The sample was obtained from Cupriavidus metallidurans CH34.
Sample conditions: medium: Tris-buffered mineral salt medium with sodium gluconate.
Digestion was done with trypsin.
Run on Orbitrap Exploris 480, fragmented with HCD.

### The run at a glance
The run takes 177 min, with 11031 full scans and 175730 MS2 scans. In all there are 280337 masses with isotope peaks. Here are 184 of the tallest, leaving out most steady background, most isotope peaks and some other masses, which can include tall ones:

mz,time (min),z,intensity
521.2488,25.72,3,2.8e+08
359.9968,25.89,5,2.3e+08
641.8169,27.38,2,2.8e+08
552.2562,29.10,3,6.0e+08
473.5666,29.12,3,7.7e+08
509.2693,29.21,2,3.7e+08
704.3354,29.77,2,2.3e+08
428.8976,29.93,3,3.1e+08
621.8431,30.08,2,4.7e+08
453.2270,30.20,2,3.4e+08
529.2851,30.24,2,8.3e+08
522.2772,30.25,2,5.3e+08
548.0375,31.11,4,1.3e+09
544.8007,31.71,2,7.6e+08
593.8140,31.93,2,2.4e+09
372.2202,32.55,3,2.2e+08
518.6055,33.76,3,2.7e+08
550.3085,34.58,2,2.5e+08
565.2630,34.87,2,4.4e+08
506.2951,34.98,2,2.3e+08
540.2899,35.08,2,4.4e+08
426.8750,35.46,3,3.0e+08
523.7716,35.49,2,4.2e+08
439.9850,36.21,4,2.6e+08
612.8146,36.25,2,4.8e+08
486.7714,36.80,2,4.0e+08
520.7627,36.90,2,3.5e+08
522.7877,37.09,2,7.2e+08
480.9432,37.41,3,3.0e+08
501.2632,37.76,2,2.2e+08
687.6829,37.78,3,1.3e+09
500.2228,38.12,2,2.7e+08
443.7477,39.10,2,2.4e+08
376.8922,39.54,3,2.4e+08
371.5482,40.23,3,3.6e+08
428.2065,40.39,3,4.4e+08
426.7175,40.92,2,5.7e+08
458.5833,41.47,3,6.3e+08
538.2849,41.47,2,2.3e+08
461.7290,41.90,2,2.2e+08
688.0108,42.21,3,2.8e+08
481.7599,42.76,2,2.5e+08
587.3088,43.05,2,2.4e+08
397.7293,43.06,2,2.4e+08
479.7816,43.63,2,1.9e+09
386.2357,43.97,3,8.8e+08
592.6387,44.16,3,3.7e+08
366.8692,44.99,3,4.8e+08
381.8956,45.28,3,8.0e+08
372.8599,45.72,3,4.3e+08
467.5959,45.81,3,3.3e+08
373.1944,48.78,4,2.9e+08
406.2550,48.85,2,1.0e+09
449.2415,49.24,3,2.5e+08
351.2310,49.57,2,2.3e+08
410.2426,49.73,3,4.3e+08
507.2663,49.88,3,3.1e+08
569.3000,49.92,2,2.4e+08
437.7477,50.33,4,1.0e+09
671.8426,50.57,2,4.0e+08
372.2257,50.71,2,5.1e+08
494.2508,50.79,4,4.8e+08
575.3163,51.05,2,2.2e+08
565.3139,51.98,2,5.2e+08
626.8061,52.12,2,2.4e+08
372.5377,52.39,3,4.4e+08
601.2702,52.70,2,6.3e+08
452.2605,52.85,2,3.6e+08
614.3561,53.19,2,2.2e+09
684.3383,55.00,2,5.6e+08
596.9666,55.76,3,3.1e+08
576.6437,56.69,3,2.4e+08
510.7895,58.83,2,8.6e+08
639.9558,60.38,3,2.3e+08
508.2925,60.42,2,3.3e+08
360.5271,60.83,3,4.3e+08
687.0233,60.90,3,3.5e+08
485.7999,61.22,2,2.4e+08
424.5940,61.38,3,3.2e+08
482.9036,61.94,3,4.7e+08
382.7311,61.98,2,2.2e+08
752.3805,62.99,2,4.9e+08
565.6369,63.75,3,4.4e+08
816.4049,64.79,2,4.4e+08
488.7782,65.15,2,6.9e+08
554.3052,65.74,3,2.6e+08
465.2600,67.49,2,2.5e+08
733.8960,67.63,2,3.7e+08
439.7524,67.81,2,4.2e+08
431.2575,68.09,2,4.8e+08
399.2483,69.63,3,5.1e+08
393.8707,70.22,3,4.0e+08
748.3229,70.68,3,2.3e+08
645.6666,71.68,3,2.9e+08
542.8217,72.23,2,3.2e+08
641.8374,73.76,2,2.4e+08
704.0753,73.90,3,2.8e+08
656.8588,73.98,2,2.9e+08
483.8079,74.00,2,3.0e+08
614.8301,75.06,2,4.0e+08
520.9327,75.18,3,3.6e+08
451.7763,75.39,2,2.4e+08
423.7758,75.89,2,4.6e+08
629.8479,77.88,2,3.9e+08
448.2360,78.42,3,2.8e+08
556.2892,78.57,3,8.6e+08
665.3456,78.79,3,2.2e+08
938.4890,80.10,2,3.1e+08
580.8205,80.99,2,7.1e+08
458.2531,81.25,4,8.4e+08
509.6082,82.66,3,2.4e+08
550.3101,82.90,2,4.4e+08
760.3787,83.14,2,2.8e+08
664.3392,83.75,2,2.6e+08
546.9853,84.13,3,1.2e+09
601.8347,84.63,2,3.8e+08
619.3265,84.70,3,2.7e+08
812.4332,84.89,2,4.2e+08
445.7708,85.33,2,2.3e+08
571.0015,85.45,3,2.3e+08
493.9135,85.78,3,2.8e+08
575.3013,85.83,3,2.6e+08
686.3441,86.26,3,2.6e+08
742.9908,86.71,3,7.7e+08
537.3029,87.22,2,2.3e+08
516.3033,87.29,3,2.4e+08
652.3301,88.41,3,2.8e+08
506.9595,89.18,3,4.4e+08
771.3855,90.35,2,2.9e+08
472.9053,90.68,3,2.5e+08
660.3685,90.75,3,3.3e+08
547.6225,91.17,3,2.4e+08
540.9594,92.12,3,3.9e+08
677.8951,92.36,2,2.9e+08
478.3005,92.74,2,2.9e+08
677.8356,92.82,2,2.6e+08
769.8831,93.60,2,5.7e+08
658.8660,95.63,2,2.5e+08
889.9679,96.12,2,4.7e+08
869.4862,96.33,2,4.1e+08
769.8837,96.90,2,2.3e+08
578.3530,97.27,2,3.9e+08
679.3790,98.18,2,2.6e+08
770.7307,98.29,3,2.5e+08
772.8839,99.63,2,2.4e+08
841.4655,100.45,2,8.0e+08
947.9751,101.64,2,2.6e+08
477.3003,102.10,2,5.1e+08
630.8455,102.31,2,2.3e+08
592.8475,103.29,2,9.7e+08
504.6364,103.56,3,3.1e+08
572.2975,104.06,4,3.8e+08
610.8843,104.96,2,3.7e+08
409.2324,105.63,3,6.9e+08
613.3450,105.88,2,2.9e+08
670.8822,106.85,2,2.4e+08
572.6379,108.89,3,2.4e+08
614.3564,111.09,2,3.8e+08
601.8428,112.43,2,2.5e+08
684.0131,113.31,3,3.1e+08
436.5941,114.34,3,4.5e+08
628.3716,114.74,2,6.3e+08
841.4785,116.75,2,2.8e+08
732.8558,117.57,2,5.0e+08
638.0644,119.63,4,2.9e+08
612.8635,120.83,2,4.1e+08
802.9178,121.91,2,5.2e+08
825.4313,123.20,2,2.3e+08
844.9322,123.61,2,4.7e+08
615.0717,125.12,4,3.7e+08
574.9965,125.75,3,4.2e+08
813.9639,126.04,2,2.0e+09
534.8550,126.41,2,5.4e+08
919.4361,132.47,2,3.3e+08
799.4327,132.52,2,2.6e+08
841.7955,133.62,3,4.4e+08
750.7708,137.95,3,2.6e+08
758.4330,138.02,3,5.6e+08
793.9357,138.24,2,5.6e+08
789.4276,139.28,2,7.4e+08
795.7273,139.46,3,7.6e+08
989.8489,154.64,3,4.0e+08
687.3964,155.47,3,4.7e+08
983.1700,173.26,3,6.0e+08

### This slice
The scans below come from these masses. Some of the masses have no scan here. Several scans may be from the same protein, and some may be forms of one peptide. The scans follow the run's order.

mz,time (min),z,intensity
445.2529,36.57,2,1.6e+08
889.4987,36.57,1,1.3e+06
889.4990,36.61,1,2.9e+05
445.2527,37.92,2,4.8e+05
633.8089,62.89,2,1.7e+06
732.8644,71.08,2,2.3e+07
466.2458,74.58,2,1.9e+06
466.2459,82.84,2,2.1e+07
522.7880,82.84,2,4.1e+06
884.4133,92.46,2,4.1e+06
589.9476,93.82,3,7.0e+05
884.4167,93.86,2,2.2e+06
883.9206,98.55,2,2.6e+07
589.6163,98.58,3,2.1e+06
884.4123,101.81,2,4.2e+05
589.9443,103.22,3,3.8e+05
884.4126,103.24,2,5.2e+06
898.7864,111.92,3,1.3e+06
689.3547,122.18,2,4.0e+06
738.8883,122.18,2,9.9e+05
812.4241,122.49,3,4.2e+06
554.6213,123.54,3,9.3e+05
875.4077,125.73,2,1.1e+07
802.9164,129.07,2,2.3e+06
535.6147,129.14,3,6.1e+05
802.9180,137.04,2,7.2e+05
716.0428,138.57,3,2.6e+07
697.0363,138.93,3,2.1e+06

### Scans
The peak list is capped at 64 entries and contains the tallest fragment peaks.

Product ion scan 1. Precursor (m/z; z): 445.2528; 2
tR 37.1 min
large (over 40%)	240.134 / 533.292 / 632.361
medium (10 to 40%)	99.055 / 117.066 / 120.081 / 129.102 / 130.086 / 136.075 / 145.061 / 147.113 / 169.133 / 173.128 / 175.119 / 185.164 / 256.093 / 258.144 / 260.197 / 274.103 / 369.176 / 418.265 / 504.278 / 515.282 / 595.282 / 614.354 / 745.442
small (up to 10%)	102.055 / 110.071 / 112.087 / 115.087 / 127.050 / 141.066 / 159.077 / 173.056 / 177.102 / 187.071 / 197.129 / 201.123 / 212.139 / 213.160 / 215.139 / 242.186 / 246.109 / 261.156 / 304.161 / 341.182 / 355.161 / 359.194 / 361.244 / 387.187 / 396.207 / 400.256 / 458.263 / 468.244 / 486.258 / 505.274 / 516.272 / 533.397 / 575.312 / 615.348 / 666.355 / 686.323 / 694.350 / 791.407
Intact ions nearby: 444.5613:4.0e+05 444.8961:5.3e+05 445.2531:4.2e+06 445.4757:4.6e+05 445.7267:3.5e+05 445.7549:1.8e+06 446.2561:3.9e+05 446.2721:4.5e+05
Annotated peaks: y1 at 147.113 | y2 at 260.197 | y3 at 361.244 | y4 at 418.265 | y5 at 533.292 | y6 at 632.361 | y7 at 745.442 | b2 at 145.061 | b3 at 258.144 | y1-H2O at 129.102 | y1-NH3 at 130.086 | y2-H2O at 242.186 | y4-H2O at 400.256 | y4-NH3^2 at 201.123 | y5-H2O at 515.282 | y6-H2O at 614.354 | b2-H2O at 127.050 | b3-H2O at 240.134 | a2 at 117.066 | int GT-H2O at 141.066 | int GT at 159.077 | int N(deam)G at 173.056 | int LV-CO at 185.164 | int TI-H2O at 197.129 | int LV at 213.160 | int TI at 215.139 | int N(deam)GT-H2O at 256.093 | int N(deam)GT at 274.103 | int N(deam)GTI at 387.187
Candidates:
1. GSLVN(deam)GTIK [99%]
Protein: 30S ribosomal protein S1 (rpsA, Q1LQG8)

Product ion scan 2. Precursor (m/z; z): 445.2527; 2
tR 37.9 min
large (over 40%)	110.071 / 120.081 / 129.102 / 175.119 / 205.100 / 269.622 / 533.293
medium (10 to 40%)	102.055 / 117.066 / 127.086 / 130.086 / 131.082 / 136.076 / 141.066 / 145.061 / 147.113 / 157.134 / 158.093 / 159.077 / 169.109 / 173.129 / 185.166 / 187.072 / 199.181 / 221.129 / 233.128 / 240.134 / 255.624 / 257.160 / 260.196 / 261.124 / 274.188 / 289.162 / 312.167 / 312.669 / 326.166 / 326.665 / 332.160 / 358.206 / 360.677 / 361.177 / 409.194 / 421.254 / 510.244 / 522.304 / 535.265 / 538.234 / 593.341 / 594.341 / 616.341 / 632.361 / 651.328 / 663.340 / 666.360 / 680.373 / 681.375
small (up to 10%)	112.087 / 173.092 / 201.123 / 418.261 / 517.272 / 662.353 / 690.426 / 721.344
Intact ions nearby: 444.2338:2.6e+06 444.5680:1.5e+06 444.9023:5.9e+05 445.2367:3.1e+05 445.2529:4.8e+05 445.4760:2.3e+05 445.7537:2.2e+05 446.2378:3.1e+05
The same precursor as scan 1. Shared peaks include scan 1's b2, y1, y2, y4, y5 and y6.
Annotated peaks: y1 at 147.113 | y2 at 260.196 | y4 at 418.261 | y5 at 533.293 | y6 at 632.361 | b2 at 145.061 | y1-H2O at 129.102 | y1-NH3 at 130.086 | y4-NH3^2 at 201.123 | b3-H2O at 240.134 | a2 at 117.066
Candidates:
1. GSLVN(deam)GTIK [90%]
Protein: 30S ribosomal protein S1 (rpsA, Q1LQG8)

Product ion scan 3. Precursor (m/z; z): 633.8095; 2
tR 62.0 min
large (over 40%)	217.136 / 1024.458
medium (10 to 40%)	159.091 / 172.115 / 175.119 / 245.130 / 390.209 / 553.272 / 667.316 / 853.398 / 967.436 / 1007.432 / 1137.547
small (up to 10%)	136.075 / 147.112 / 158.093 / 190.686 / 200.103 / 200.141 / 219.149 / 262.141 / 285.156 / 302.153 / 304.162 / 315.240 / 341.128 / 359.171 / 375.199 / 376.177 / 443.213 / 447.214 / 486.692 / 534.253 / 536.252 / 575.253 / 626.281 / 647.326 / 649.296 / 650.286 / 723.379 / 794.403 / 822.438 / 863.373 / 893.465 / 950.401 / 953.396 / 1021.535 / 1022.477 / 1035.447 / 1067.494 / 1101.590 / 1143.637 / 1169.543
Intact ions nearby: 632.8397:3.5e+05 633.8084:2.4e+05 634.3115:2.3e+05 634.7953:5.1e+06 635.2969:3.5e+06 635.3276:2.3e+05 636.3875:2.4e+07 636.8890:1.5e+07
Annotated peaks: y1 at 147.112 | y2 at 262.141 | y3 at 376.177 | y4 at 447.214 | y5 at 534.253 | y6 at 647.326 | y7 at 794.403 | y9 at 1022.477 | y10 at 1169.543 | b2 at 245.130 | b3 at 359.171 | a2 at 217.136 | int NFI at 375.199
Candidates:
1. PFNNFISANDK [99%]
Protein: 30S ribosomal protein S1 (rpsA, Q1LQG8)

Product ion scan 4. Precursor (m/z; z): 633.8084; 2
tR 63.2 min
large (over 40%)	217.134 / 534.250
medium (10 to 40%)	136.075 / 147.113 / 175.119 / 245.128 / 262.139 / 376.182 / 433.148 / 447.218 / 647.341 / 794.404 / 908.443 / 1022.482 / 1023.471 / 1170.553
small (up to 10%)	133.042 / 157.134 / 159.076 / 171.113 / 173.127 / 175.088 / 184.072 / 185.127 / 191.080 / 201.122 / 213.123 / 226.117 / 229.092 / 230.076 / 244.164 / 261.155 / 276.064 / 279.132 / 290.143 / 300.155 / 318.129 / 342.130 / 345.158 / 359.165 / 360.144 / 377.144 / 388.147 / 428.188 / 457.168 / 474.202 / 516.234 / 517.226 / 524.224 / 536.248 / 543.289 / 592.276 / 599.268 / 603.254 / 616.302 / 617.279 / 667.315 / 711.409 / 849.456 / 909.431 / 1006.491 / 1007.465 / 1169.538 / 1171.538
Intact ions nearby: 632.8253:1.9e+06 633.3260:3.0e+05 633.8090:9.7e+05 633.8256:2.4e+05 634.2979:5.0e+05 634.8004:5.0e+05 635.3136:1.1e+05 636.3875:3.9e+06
The same precursor as scan 3. Shared peaks include that scan's y1, y2, y3, y4, y5, y6, y7 and y9.
Annotated peaks: y1 at 147.113 | y2 at 262.139 | y3 at 376.182 | y4 at 447.218 | y5 at 534.250 | y6 at 647.341 | y7 at 794.404 | y8 at 908.443 | y9 at 1022.482 | b2 at 245.128 | b3 at 359.165 | y5-H2O at 516.234 | y5-NH3 at 517.226 | b5-NH3 at 603.254 | a2 at 217.134 | int SA at 159.076 | int IS-CO at 173.127 | int IS at 201.122 | int NN at 229.092 | int ND at 230.076 | int SAND at 388.147
Candidates:
1. PFNNFISANDK [99%]
Protein: 30S ribosomal protein S1 (rpsA, Q1LQG8)

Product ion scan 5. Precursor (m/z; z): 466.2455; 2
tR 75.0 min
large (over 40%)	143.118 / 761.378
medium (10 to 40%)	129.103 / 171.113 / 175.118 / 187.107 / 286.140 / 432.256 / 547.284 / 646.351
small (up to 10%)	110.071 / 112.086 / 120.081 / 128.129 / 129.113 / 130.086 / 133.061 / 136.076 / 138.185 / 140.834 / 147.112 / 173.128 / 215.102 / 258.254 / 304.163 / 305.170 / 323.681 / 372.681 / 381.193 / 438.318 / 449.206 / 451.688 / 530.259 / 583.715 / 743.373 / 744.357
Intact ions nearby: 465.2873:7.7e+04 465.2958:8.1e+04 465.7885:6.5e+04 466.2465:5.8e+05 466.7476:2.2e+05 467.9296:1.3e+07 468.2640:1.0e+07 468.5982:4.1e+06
Annotated peaks: y1 at 175.118 | y2 at 304.163 | y3 at 432.256 | y4 at 547.284 | y5 at 646.351 | y5^2 at 323.681 | y6 at 761.378 | y6^2 at 381.193 | b2 at 171.113 | b3 at 286.140 | y4-NH3 at 530.259 | y6-H2O at 743.373 | y6-NH3 at 744.357 | y6-NH3^2 at 372.681 | a2 at 143.118 | int DV-CO at 187.107 | int DV at 215.102 | imm. R-NH3 at 112.086 | imm. R at 129.113
Candidates:
1. GIDVDKER [99%]
Protein: 30S ribosomal protein S1 (rpsA, Q1LQG8)

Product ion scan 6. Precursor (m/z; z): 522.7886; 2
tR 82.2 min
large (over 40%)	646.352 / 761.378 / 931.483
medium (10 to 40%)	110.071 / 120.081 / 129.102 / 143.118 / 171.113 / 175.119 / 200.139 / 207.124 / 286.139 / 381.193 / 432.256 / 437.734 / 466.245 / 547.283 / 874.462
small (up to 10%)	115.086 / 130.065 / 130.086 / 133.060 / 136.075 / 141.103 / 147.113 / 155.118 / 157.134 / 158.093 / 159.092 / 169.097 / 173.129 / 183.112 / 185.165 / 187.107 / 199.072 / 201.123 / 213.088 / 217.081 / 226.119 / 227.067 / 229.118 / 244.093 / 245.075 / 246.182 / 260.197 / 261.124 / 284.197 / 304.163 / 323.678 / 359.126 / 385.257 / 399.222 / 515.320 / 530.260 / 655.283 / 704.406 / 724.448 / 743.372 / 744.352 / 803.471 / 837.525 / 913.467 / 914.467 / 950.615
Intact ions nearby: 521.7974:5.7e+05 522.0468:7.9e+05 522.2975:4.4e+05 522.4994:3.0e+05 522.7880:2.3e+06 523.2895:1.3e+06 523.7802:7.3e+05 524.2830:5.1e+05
Compared with scan 5, the neutral mass is about 113.09 Da heavier. The peaks in common include that scan's y1, y2, y3, y4, y5, y5^2, y6 and y6^2. Moved by the same mass: that scan's b2 to 284.197 (b3 here), b3 to 399.222 (b4 here).
Annotated peaks: y1 at 175.119 | y2 at 304.163 | y3 at 432.256 | y4 at 547.283 | y5 at 646.352 | y5^2 at 323.678 | y6 at 761.378 | y6^2 at 381.193 | y7 at 874.462 | y7^2 at 437.734 | y8 at 931.483 | y8^2 at 466.245 | b2 at 171.113 | b3 at 284.197 | b4 at 399.222 | y1-NH3 at 158.093 | y4-NH3 at 530.260 | y6-H2O at 743.372 | y6-NH3 at 744.352 | y8-H2O at 913.467 | a2 at 143.118 | int ID-CO at 201.123 | int ID at 229.118 | int GID at 286.139
Candidates:
1. LGIDVDKER [99%]
Protein: 30S ribosomal protein S1 (rpsA, Q1LQG8)

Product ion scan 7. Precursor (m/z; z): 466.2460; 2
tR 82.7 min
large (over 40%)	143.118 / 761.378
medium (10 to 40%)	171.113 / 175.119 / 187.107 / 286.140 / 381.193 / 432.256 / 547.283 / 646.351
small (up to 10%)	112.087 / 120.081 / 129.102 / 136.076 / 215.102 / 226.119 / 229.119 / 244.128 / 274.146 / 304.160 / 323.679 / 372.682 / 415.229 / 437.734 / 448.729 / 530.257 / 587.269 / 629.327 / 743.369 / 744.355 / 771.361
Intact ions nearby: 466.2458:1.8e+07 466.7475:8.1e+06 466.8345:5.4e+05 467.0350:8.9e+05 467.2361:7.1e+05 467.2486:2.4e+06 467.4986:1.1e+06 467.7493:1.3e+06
Same precursor as scan 5, but 8 min later. The peaks in common include that scan's y1, y2, y3, y4, y5, y5^2, y6 and y6^2.
Annotated peaks: y1 at 175.119 | y2 at 304.160 | y3 at 432.256 | y4 at 547.283 | y4^2 at 274.146 | y5 at 646.351 | y5^2 at 323.679 | y6 at 761.378 | y6^2 at 381.193 | y7^2 at 437.734 | b2 at 171.113 | b3 at 286.140 | y3-NH3 at 415.229 | y4-NH3 at 530.257 | y5-NH3 at 629.327 | y6-H2O at 743.369 | y6-NH3 at 744.355 | y6-NH3^2 at 372.682 | a2 at 143.118 | int DV-CO at 187.107 | int DV at 215.102 | int ID at 229.119 | int DK at 244.128 | imm. R-NH3 at 112.087
Candidates:
1. GIDVDKER [99%]
Protein: 30S ribosomal protein S1 (rpsA, Q1LQG8)

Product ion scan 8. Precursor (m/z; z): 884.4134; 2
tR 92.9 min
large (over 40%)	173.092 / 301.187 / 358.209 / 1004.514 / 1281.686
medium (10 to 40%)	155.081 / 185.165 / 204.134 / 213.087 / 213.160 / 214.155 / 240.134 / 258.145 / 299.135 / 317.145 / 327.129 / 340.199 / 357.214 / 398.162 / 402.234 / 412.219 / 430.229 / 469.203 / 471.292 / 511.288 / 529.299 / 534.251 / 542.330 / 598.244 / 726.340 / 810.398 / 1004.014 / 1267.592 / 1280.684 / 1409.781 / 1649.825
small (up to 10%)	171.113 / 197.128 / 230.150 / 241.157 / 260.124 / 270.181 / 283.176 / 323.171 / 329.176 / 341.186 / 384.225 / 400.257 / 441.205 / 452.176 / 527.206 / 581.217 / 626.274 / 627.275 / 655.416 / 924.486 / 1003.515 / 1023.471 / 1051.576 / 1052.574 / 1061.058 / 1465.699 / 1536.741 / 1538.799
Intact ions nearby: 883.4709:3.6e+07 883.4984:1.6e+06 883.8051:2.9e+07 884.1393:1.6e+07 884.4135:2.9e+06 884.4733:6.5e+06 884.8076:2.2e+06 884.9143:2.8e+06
Annotated peaks: y5 at 534.251 | y9 at 1023.471 | y11 at 1267.592 | b3 at 329.176 | a2 at 214.155 | a3 at 301.187
Candidates:
1. QLSGDPFNN(deam)FISANDK [15%]
2. QLSGDPFN(deam)NFISANDK [15%]
3. other [70%]
Protein: 30S ribosomal protein S1 (rpsA, Q1LQG8), if the peptide is right

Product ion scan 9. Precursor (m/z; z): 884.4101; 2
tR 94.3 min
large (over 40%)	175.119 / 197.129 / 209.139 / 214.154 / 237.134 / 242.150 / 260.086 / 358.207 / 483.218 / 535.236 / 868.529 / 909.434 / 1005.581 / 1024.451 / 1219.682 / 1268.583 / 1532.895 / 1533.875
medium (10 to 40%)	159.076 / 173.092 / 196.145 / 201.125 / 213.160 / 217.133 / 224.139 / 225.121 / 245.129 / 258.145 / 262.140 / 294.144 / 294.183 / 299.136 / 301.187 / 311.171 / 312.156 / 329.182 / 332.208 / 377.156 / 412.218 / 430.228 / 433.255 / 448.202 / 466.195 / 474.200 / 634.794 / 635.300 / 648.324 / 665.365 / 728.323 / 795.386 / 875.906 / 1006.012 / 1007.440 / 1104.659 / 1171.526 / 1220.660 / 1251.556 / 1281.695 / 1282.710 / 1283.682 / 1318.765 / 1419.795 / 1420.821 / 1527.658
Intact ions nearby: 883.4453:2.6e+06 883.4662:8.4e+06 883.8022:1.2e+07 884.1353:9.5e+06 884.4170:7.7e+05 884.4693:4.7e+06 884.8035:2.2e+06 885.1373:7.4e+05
Annotated peaks: y2 at 262.140 | y4 at 448.202 | y5 at 535.236 | y6 at 648.324 | y7 at 795.386 | y8 at 909.434 | b2 at 242.150 | b3 at 329.182 | b2-H2O at 224.139 | b2-NH3 at 225.121 | b3-H2O at 311.171 | b3-NH3 at 312.156 | b5-H2O at 483.218 | b7-NH3 at 728.323 | a2 at 214.154 | a3 at 301.187 | precursor-NH3^2 at 875.906 | int LSG at 258.145 | int SGD at 260.086 | int DPFN at 474.200
Candidates:
1. QLSGDPFNNFISAN(deam)DK [98%]
Protein: 30S ribosomal protein S1 (rpsA, Q1LQG8)

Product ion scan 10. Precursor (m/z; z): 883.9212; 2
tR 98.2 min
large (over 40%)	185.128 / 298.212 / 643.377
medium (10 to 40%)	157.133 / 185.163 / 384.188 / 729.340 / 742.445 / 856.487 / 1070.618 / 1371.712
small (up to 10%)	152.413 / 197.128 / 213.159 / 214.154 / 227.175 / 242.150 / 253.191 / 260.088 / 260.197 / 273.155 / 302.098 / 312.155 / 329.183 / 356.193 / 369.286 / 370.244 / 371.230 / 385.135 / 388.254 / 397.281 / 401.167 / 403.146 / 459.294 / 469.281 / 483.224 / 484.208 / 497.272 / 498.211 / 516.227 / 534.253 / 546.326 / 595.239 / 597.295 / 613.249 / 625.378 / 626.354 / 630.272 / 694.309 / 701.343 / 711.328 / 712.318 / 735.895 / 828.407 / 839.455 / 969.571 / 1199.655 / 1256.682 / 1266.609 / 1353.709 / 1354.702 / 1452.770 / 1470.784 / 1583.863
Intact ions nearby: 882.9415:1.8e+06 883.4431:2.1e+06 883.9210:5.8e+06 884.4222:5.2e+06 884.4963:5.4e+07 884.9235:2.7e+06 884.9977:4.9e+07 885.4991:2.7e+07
Relative to scan 9, this peptide measures about 0.98 Da lighter. Recurring here: scan 9's b2 and b3. Shifted by that mass: scan 9's y5 to 534.253.
Annotated peaks: y5 at 534.253 | y11 at 1266.609 | b2 at 242.150 | b3 at 329.183 | y13-NH3^2 at 711.328 | b3-NH3 at 312.155 | b5-H2O at 483.224 | b5-NH3 at 484.208 | a2 at 214.154
Candidates:
1. QLSGDPFNNFISANDK [90%]
Protein: 30S ribosomal protein S1 (rpsA, Q1LQG8)

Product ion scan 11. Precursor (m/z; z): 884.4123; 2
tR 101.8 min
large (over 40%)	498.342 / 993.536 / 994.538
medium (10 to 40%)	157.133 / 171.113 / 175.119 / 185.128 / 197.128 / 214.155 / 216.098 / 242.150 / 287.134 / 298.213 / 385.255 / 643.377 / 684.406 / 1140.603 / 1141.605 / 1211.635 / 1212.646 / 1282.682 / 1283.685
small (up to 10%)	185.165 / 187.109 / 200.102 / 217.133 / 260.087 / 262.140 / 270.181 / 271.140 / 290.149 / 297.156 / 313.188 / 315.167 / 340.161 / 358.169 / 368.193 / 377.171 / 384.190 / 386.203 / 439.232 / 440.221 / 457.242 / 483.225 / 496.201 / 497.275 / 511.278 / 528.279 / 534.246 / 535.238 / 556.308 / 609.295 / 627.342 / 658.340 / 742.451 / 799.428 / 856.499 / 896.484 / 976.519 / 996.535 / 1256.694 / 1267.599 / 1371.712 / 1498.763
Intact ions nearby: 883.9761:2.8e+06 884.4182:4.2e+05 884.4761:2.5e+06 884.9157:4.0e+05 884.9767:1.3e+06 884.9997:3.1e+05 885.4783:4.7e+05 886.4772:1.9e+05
Annotated peaks: y2 at 262.140 | y3 at 377.171 | y5 at 535.238 | y11 at 1267.599 | b2 at 242.150 | b4 at 386.203 | b4-H2O at 368.193 | b5-H2O at 483.225 | a2 at 214.155
Candidates:
1. QLSGDPFNNFISAN(deam)DK [25%]
2. QLSGDPFN(deam)NFISANDK [5%]
3. QLSGDPFNN(deam)FISANDK [5%]
4. other [65%]
Protein: 30S ribosomal protein S1 (rpsA, Q1LQG8), if the peptide is right

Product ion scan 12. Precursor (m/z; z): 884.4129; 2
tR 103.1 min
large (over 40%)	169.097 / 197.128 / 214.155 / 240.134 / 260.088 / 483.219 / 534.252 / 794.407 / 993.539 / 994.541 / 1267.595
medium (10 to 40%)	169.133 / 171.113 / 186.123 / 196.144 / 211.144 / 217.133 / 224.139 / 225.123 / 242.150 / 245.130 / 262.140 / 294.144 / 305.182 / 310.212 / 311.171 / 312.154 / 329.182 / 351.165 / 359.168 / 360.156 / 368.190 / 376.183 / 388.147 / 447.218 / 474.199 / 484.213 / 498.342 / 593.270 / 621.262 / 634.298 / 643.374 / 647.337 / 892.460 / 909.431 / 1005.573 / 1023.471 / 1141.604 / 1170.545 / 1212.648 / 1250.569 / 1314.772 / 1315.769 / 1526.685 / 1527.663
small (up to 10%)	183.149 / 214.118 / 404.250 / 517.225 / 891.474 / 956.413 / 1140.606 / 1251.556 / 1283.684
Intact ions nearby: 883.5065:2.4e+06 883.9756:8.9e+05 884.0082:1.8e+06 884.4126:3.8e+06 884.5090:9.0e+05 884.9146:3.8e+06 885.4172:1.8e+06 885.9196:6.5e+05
Same precursor as scan 9, but 9 min later. A modification may sit on another residue here, which would move the fragments between the two sites. Shared peaks include that scan's b2, b3, y2 and y8.
Annotated peaks: y2 at 262.140 | y3 at 376.183 | y4 at 447.218 | y5 at 534.252 | y6 at 647.337 | y7 at 794.407 | y8 at 909.431 | y9 at 1023.471 | y10 at 1170.545 | y11 at 1267.595 | y11^2 at 634.298 | y14 at 1526.685 | b2 at 242.150 | b3 at 329.182 | y5-NH3 at 517.225 | y11-NH3 at 1250.569 | b2-H2O at 224.139 | b2-NH3 at 225.123 | b3-H2O at 311.171 | b3-NH3 at 312.154 | b4-H2O at 368.190 | b5-H2O at 483.219 | b9-H2O at 956.413 | a2 at 214.155 | int PF-CO at 217.133 | int PF at 245.130 | int SGD at 260.088 | int PFN at 359.168 | int DPF at 360.156 | int SAND at 388.147 | int DPFN at 474.199
Candidates:
1. QLSGDPFNN(deam)FISANDK [98%]
Protein: 30S ribosomal protein S1 (rpsA, Q1LQG8)

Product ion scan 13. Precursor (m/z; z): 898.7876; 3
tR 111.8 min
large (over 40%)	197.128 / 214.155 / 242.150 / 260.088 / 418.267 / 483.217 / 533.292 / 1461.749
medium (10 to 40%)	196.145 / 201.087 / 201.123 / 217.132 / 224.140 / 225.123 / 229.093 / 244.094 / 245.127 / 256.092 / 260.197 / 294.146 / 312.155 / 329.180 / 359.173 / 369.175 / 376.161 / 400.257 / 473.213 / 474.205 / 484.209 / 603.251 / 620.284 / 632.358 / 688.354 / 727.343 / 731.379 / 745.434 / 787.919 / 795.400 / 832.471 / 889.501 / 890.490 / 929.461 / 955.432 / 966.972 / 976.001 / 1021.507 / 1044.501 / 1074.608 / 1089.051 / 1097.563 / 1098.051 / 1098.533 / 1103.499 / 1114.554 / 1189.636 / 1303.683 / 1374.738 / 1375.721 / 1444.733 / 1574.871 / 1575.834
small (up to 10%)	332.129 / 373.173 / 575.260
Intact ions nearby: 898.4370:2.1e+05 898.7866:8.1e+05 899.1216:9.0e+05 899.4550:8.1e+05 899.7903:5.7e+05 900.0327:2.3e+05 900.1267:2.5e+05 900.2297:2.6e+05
Annotated peaks: y2 at 260.197 | y4 at 418.267 | y10 at 1074.608 | y11 at 1189.636 | y12 at 1303.683 | y13 at 1374.738 | y14 at 1461.749 | y14^2 at 731.379 | y15^2 at 787.919 | y20^2 at 1097.563 | b2 at 242.150 | b3 at 329.180 | y4-H2O at 400.257 | y4-NH3^2 at 201.123 | y14-NH3 at 1444.733 | y18-NH3^2 at 966.972 | y20-NH3^2 at 1089.051 | b2-H2O at 224.140 | b2-NH3 at 225.123 | b3-NH3 at 312.155 | b4-NH3 at 369.175 | b5-H2O at 483.217 | b5-NH3 at 484.209 | b7-H2O at 727.343 | b9-H2O at 955.432 | a2 at 214.155 | int PF-CO at 217.132 | int NN at 229.093 | int PF at 245.127 | int SGD at 260.088 | int PFN at 359.173 | int LSGD at 373.173 | int FNN at 376.161 | int PFNN at 473.213 | int PFNNF at 620.284
Candidates:
1. QLSGDPFNNFISANDK(cm)GSLVNGTIK [30%]
2. other [70%]
Protein: 30S ribosomal protein S1 (rpsA, Q1LQG8), if the peptide is right

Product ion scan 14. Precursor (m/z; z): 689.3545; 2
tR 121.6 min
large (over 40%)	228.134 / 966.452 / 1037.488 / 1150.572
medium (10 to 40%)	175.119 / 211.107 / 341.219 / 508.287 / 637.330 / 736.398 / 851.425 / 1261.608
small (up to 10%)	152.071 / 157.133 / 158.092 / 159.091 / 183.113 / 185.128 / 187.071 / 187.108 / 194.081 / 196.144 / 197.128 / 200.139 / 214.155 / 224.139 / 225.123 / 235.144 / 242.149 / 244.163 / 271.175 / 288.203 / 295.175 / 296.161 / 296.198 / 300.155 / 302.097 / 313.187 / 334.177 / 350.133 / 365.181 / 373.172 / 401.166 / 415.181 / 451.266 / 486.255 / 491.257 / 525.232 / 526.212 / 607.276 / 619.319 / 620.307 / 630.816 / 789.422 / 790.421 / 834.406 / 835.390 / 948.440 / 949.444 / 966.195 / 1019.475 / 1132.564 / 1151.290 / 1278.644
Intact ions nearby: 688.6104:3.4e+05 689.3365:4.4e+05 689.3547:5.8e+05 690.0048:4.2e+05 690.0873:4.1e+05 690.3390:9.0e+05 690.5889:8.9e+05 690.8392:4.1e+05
Annotated peaks: y1 at 175.119 | y2 at 288.203 | y3 at 451.266 | y4 at 508.287 | y5 at 637.330 | y6 at 736.398 | y7 at 851.425 | y8 at 966.452 | y9 at 1037.488 | y10 at 1150.572 | b2 at 228.134 | b3 at 341.219 | y1-NH3 at 158.092 | y2-NH3 at 271.175 | y4-NH3 at 491.257 | y5-H2O at 619.319 | y5-NH3 at 620.307 | y7-NH3 at 834.406 | y8-H2O at 948.440 | y9-H2O at 1019.475 | y10-H2O at 1132.564 | y11-NH3 at 1261.608 | y11-H2O^2 at 630.816 | b2-NH3 at 211.107 | a2 at 200.139 | int LA-CO at 157.133 | int LA at 185.128 | int AD at 187.071 | int QL-CO at 214.155 | int QL at 242.149 | int LAD at 300.155 | int ADD at 302.097 | int QLA at 313.187 | int GYL at 334.177 | int EGY at 350.133 | int ADDV at 401.166 | int LADD at 415.181 | y8-H2O M+1 at 949.444
Candidates:
1. VQLADDVEGYLR [99%]
Protein: 30S ribosomal protein S1 (rpsA, Q1LQG8)

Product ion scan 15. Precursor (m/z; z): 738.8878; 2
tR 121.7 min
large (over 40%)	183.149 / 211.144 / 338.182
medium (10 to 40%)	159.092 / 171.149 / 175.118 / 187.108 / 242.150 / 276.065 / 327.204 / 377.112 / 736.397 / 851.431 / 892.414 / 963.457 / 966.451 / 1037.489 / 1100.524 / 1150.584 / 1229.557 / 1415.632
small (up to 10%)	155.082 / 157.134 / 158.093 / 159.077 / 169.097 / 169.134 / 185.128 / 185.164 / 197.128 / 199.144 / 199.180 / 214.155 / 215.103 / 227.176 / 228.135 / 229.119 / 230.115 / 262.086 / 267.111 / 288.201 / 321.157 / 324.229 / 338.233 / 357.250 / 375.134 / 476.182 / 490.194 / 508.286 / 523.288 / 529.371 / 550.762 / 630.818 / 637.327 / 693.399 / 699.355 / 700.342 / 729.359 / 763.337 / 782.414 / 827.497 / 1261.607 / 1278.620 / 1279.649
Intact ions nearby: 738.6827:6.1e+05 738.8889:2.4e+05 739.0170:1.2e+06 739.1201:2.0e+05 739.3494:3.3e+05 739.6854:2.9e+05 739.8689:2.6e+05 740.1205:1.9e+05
Relative to scan 14, the neutral mass is about 99.07 Da heavier. The two peak together, so the shorter may have broken off the longer in the ion source. The peaks in common include scan 14's y2, y4, y5, y6, y7, y8, y9 and y10. Moved by the same mass: that scan's b2 to 327.204 (b3 here).
Annotated peaks: y1 at 175.118 | y2 at 288.201 | y4 at 508.286 | y5 at 637.327 | y6 at 736.397 | y7 at 851.431 | y8 at 966.451 | y9 at 1037.489 | y10 at 1150.584 | y11 at 1278.620 | b2 at 199.144 | b3 at 327.204 | y1-NH3 at 158.093 | y11-NH3 at 1261.607 | y11-H2O^2 at 630.818 | a2 at 171.149
Candidates:
1. VVQLADDVEGYLR [99%]
Protein: 30S ribosomal protein S1 (rpsA, Q1LQG8)

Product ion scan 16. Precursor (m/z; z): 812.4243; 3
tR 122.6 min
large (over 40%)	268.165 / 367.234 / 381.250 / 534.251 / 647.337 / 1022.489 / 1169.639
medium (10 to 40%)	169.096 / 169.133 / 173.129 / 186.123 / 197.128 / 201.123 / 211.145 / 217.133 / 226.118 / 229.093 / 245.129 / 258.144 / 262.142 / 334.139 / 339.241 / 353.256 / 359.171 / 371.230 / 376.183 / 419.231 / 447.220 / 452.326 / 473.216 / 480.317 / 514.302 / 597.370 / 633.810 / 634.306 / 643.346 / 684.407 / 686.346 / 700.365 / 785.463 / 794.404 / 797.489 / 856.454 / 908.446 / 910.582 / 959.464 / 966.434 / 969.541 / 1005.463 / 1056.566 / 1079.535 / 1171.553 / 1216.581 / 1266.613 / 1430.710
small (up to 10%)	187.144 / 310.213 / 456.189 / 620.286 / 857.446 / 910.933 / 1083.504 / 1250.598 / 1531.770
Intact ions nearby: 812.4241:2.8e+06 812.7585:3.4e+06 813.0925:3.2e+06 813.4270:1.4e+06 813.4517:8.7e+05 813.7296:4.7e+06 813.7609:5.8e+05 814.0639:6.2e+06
Compared with scan 3, the neutral mass is about 1168.65 Da heavier. Recurring here: that scan's y2, y3, y4, y5, y6, y7 and y9.
Annotated peaks: y2 at 262.142 | y3 at 376.183 | y4 at 447.220 | y5 at 534.251 | y6 at 647.337 | y7 at 794.404 | y8 at 908.446 | y9 at 1022.489 | y11 at 1266.613 | y11^2 at 633.810 | b2 at 201.123 | b4 at 371.230 | b7 at 797.489 | y9-NH3 at 1005.463 | a2 at 173.129 | int SLG at 258.144 | int PFN at 359.171 | int FISA at 419.231 | int PFNN at 473.216 | int K(cam)QLS at 514.302 | int PFNNF at 620.286 | y11^2 M+1 at 634.306
Candidates:
1. ISLGIK(cam)QLSGDPFNNFISANDK [70%]
2. other [30%]
Protein: 30S ribosomal protein S1 (rpsA, Q1LQG8), if the peptide is right

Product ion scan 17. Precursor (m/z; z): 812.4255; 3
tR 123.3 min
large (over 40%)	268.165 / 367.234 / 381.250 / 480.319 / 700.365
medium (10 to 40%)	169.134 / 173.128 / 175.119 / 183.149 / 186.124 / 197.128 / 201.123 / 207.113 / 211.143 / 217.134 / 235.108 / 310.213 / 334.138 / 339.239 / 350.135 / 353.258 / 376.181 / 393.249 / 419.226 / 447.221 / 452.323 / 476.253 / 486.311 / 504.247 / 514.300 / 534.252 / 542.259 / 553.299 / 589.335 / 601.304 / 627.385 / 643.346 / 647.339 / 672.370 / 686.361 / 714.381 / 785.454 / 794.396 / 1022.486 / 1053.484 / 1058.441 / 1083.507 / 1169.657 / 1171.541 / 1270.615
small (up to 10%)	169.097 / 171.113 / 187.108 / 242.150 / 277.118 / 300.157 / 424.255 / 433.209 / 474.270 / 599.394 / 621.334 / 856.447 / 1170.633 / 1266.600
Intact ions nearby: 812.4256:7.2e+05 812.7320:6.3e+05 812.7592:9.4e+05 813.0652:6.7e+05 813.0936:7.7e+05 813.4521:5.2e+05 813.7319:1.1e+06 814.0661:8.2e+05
Annotated peaks: y3 at 376.181 | y4 at 447.221 | y5 at 534.252 | y6 at 647.339 | y7 at 794.396 | y9 at 1022.486 | y11 at 1266.600 | b2 at 201.123 | b11 at 1169.657 | a2 at 173.128
Candidates:
1. ISLGIK(cam)QLSGDPFNNFISANDK [35%]
2. other [65%]
Protein: 30S ribosomal protein S1 (rpsA, Q1LQG8), if the peptide is right

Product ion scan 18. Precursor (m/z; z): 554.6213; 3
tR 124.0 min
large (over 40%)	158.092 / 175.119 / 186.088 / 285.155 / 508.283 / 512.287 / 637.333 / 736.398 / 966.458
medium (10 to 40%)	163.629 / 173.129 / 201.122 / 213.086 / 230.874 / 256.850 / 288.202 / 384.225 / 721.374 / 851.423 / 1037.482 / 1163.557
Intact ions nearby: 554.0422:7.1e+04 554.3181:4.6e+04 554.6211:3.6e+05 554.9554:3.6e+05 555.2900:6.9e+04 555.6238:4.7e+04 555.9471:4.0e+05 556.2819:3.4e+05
Against scan 15, this peptide measures about 185.08 Da heavier. Recurring here: scan 15's y1, y2, y4, y5, y6, y7, y8 and y9. Moved by the same mass: scan 15's b2 to 384.225 (b4 here), b3 to 512.287 (b5 here).
Annotated peaks: y1 at 175.119 | y2 at 288.202 | y4 at 508.283 | y5 at 637.333 | y6 at 736.398 | y7 at 851.423 | y8 at 966.458 | y9 at 1037.482 | b2 at 186.088 | b3 at 285.155 | b4 at 384.225 | b5 at 512.287 | a2 at 158.092
Candidates:
1. (cam)-GAVVQLADDVEGYLR [75%]
2. other [25%]
Protein: 30S ribosomal protein S1 (rpsA, Q1LQG8), if the peptide is right

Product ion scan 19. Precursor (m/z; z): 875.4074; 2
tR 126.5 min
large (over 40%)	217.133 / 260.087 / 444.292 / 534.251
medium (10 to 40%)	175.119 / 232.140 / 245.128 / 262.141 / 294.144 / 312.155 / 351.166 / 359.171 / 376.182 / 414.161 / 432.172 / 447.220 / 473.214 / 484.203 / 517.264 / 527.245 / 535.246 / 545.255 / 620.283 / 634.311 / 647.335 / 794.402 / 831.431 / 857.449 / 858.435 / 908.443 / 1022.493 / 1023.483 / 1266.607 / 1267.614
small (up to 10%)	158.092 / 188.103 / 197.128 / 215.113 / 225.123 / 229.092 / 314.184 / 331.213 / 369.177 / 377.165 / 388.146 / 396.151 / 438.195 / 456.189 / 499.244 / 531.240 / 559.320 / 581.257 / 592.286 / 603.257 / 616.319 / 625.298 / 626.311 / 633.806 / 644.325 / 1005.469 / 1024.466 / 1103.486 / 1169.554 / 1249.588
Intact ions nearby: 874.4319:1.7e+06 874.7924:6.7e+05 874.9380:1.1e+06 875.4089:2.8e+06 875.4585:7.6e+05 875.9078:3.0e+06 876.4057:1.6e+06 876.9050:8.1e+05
Compared with scan 10, this peptide measures about 17.03 Da lighter. The peaks in common include that scan's y5 and y11. Moved by the same mass: that scan's b2 to 225.123, b3 to 312.155.
Annotated peaks: y2 at 262.141 | y3 at 376.182 | y4 at 447.220 | y5 at 534.251 | y6 at 647.335 | y7 at 794.402 | y8 at 908.443 | y9 at 1022.493 | y10 at 1169.554 | y11 at 1266.607 | y11^2 at 633.806 | b2 at 225.123 | b3 at 312.155 | b4 at 369.177 | b5 at 484.203 | b6 at 581.257 | b10 at 1103.486 | y9-NH3 at 1005.469 | y11-NH3 at 1249.588 | y11-NH3^2 at 625.298 | b3-H2O at 294.144 | b4-H2O at 351.166 | a2 at 197.128 | int SGD at 260.087 | int PFN at 359.171 | int SAND at 388.146 | int PFNN at 473.214 | int PFNNF at 620.283 | y11^2 M+1 at 634.311 | y11 M+1 at 1267.614
Candidates:
1. (pyro)-QLSGDPFNNFISANDK [99%]
Protein: 30S ribosomal protein S1 (rpsA, Q1LQG8)

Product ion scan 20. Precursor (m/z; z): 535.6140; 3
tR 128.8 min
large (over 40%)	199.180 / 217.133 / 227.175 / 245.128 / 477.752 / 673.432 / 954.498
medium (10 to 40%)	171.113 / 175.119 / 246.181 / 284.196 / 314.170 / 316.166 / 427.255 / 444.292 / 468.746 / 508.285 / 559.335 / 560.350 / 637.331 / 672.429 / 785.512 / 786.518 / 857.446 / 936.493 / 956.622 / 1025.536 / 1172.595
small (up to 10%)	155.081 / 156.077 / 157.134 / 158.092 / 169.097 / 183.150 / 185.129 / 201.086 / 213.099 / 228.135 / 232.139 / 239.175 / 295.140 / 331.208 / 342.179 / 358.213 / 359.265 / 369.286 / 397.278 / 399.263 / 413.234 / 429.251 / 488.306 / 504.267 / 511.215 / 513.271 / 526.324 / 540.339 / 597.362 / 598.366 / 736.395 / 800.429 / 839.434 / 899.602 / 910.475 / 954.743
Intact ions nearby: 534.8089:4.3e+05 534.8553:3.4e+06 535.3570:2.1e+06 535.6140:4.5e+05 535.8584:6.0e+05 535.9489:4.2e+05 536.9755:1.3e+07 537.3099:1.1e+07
Compared with scan 15, this peptide measures about 128.06 Da heavier. Shared peaks include scan 15's y1, y4, y5 and y6.
Annotated peaks: y1 at 175.119 | y4 at 508.285 | y5 at 637.331 | y6 at 736.395 | b3 at 228.135 | y1-NH3 at 158.092
Candidates:
1. GAVVQLADDVEGYLR [90%]
Protein: 30S ribosomal protein S1 (rpsA, Q1LQG8)
Probably mixed in: LGLILAEIVK, charge 2, m/z 534.86; its peaks: b2 at 171.113 | y2 at 246.181 | b3 at 284.196 | y3 at 359.265 | b4 at 397.278 | y4 at 488.306 | y6 at 672.429 | y7 at 785.512

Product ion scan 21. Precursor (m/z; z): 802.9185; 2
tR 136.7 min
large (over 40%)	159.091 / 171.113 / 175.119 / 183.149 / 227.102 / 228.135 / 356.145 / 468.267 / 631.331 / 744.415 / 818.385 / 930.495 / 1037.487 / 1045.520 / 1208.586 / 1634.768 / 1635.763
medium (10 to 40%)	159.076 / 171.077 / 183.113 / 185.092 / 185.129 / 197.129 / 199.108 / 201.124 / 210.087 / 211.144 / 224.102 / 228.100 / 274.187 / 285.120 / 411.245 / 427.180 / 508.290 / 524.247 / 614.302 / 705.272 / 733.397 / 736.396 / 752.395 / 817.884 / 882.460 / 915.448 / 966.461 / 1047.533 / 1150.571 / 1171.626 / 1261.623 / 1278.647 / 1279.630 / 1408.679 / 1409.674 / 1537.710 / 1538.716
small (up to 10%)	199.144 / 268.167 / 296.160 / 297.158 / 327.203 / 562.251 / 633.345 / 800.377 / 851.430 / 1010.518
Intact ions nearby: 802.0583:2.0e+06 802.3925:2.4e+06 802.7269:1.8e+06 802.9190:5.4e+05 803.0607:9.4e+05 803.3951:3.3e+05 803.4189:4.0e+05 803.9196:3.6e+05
The same neutral mass as scan 20, in a different charge state, but 8 min later. The peaks in common include that scan's b3, y1, y4 and y6.
Annotated peaks: y1 at 175.119 | y4 at 508.290 | y6 at 736.396 | y7 at 851.430 | y8 at 966.461 | y9 at 1037.487 | y10 at 1150.571 | y11 at 1278.647 | b3 at 228.135 | b4 at 327.203 | y11-NH3 at 1261.623
Candidates:
1. GAVVQLADDVEGYLR [99%]
Protein: 30S ribosomal protein S1 (rpsA, Q1LQG8)

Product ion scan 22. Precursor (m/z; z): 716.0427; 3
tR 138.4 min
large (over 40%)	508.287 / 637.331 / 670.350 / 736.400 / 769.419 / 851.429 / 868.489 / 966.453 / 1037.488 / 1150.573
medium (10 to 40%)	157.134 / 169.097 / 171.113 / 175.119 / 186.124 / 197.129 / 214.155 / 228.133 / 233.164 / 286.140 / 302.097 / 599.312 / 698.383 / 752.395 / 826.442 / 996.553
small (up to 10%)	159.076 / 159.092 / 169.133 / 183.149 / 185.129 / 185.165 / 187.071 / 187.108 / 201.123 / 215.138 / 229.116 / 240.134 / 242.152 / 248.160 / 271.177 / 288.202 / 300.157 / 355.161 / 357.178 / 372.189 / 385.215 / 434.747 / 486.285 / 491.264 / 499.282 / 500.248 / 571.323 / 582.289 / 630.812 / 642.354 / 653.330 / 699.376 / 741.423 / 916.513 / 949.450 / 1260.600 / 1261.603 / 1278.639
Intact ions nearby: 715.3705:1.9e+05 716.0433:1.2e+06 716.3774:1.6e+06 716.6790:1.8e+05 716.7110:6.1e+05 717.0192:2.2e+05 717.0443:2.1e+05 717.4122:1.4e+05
Relative to scan 21, the neutral mass is about 541.28 Da heavier. Recurring here: that scan's y1, y4, y6, y7, y8, y9, y10 and y11. Moved by the same mass: scan 21's b3 to 769.419 (b8 here), b4 to 868.489 (b9 here).
Annotated peaks: y1 at 175.119 | y2 at 288.202 | y4 at 508.287 | y5 at 637.331 | y6 at 736.400 | y7 at 851.429 | y8 at 966.453 | y9 at 1037.488 | y10 at 1150.573 | y11 at 1278.639 | b2 at 171.113 | b3 at 286.140 | b4 at 357.178 | b6 at 599.312 | b6^2 at 300.157 | b7 at 670.350 | b8 at 769.419 | b8^2 at 385.215 | b9 at 868.489 | b9^2 at 434.747 | b10 at 996.553 | y2-NH3 at 271.177 | y4-NH3 at 491.264 | y11-NH3 at 1261.603 | y11-H2O^2 at 630.812 | b6-NH3 at 582.289 | b7-NH3 at 653.330 | b8-NH3 at 752.395 | a6 at 571.323 | a7 at 642.354 | a8 at 741.423 | int LA-CO at 157.134 | int DA-CO at 159.076 | int LA at 185.129 | int DA at 187.071 | int VE-CO at 201.123 | int QL-CO at 214.155 | int VQ at 228.133 | int VE at 229.116 | int QL at 242.152 | int ADD at 302.097 | int DAK(cam) at 372.189
Candidates:
1. AVDAK(cam)GAVVQLADDVEGYLR [70%]
2. other [30%]
Protein: 30S ribosomal protein S1 (rpsA, Q1LQG8), if the peptide is right

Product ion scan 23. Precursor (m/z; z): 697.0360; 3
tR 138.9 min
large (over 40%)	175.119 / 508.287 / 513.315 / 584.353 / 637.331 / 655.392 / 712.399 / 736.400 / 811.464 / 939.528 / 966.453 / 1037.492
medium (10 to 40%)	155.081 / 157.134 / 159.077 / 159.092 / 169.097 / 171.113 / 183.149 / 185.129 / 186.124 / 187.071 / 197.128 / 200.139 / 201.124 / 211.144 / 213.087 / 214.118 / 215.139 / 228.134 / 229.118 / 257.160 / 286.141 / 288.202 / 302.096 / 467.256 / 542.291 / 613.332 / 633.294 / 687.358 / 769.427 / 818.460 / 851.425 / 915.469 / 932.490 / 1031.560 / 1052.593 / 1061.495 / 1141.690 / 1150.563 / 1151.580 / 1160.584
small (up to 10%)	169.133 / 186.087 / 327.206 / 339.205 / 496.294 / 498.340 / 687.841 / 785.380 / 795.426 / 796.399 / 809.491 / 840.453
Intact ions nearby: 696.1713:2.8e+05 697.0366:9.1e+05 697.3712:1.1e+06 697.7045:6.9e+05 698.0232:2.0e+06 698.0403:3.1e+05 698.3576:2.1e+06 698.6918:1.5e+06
Compared with scan 21, the neutral mass is about 484.26 Da heavier. Recurring here: that scan's y1, y4, y6, y7, y8, y9 and y10. Shifted by that mass: scan 21's b3 to 712.399 (b8 here), b4 to 811.464 (b9 here).
Annotated peaks: y1 at 175.119 | y2 at 288.202 | y4 at 508.287 | y5 at 637.331 | y6 at 736.400 | y7 at 851.425 | y8 at 966.453 | y9 at 1037.492 | y10 at 1150.563 | b2 at 171.113 | b3 at 286.141 | b6 at 542.291 | b7 at 613.332 | b8 at 712.399 | b9 at 811.464 | b10 at 939.528 | b5-H2O at 467.256 | int LA-CO at 157.134 | int DA-CO at 159.077 | int LA at 185.129 | int KG at 186.124 | int DA at 187.071 | int AK at 200.139 | int VE-CO at 201.124 | int VQ at 228.134 | int VE at 229.118 | int AKG at 257.160 | int ADD at 302.096
Candidates:
1. AVDAKGAVVQLADDVEGYLR [99%]
Protein: 30S ribosomal protein S1 (rpsA, Q1LQG8)

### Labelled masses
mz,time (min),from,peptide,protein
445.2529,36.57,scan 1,GSLVN(deam)GTIK,rpsA
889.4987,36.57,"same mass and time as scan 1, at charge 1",GSLVN(deam)GTIK,rpsA
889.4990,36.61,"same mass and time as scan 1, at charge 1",GSLVN(deam)GTIK,rpsA
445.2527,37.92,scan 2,GSLVN(deam)GTIK,rpsA
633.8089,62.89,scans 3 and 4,PFNNFISANDK,rpsA
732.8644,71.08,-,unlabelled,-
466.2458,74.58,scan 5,GIDVDKER,rpsA
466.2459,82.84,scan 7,GIDVDKER,rpsA
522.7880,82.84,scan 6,LGIDVDKER,rpsA
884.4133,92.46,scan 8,QLSGDPFNN(deam)FISANDK (only a guess),"rpsA, if the peptide is right"
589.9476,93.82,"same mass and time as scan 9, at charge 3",QLSGDPFNNFISAN(deam)DK,rpsA
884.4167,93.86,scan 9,QLSGDPFNNFISAN(deam)DK,rpsA
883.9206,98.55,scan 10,QLSGDPFNNFISANDK,rpsA
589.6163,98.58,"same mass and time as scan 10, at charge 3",QLSGDPFNNFISANDK,rpsA
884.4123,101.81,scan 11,QLSGDPFNNFISAN(deam)DK (only a guess),"rpsA, if the peptide is right"
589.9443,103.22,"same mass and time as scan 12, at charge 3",QLSGDPFNN(deam)FISANDK,rpsA
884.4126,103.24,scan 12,QLSGDPFNN(deam)FISANDK,rpsA
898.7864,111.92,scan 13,QLSGDPFNNFISANDK(cm)GSLVNGTIK (only a guess),"rpsA, if the peptide is right"
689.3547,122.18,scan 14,VQLADDVEGYLR,rpsA
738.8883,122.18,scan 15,VVQLADDVEGYLR,rpsA
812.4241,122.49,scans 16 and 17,ISLGIK(cam)QLSGDPFNNFISANDK (uncertain),"rpsA, if the peptide is right"
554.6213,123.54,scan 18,(cam)-GAVVQLADDVEGYLR (uncertain),"rpsA, if the peptide is right"
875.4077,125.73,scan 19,(pyro)-QLSGDPFNNFISANDK,rpsA
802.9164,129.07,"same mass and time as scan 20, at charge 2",GAVVQLADDVEGYLR,rpsA
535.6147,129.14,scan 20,GAVVQLADDVEGYLR,rpsA
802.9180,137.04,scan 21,GAVVQLADDVEGYLR,rpsA
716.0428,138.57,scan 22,AVDAK(cam)GAVVQLADDVEGYLR (uncertain),"rpsA, if the peptide is right"
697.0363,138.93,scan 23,AVDAKGAVVQLADDVEGYLR,rpsA

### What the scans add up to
- Scans 1, 2, 3, 4, 5, 6, 7, 9, 10, 12, 14, 15, 19, 20, 21 and 23: 9 peptides of 30S ribosomal protein S1 (rpsA, Q1LQG8). These scans cover residues 425-433 and 440-484 of its 564 residues. Scans 8, 11, 13, 16, 17, 18 and 22 may belong here too.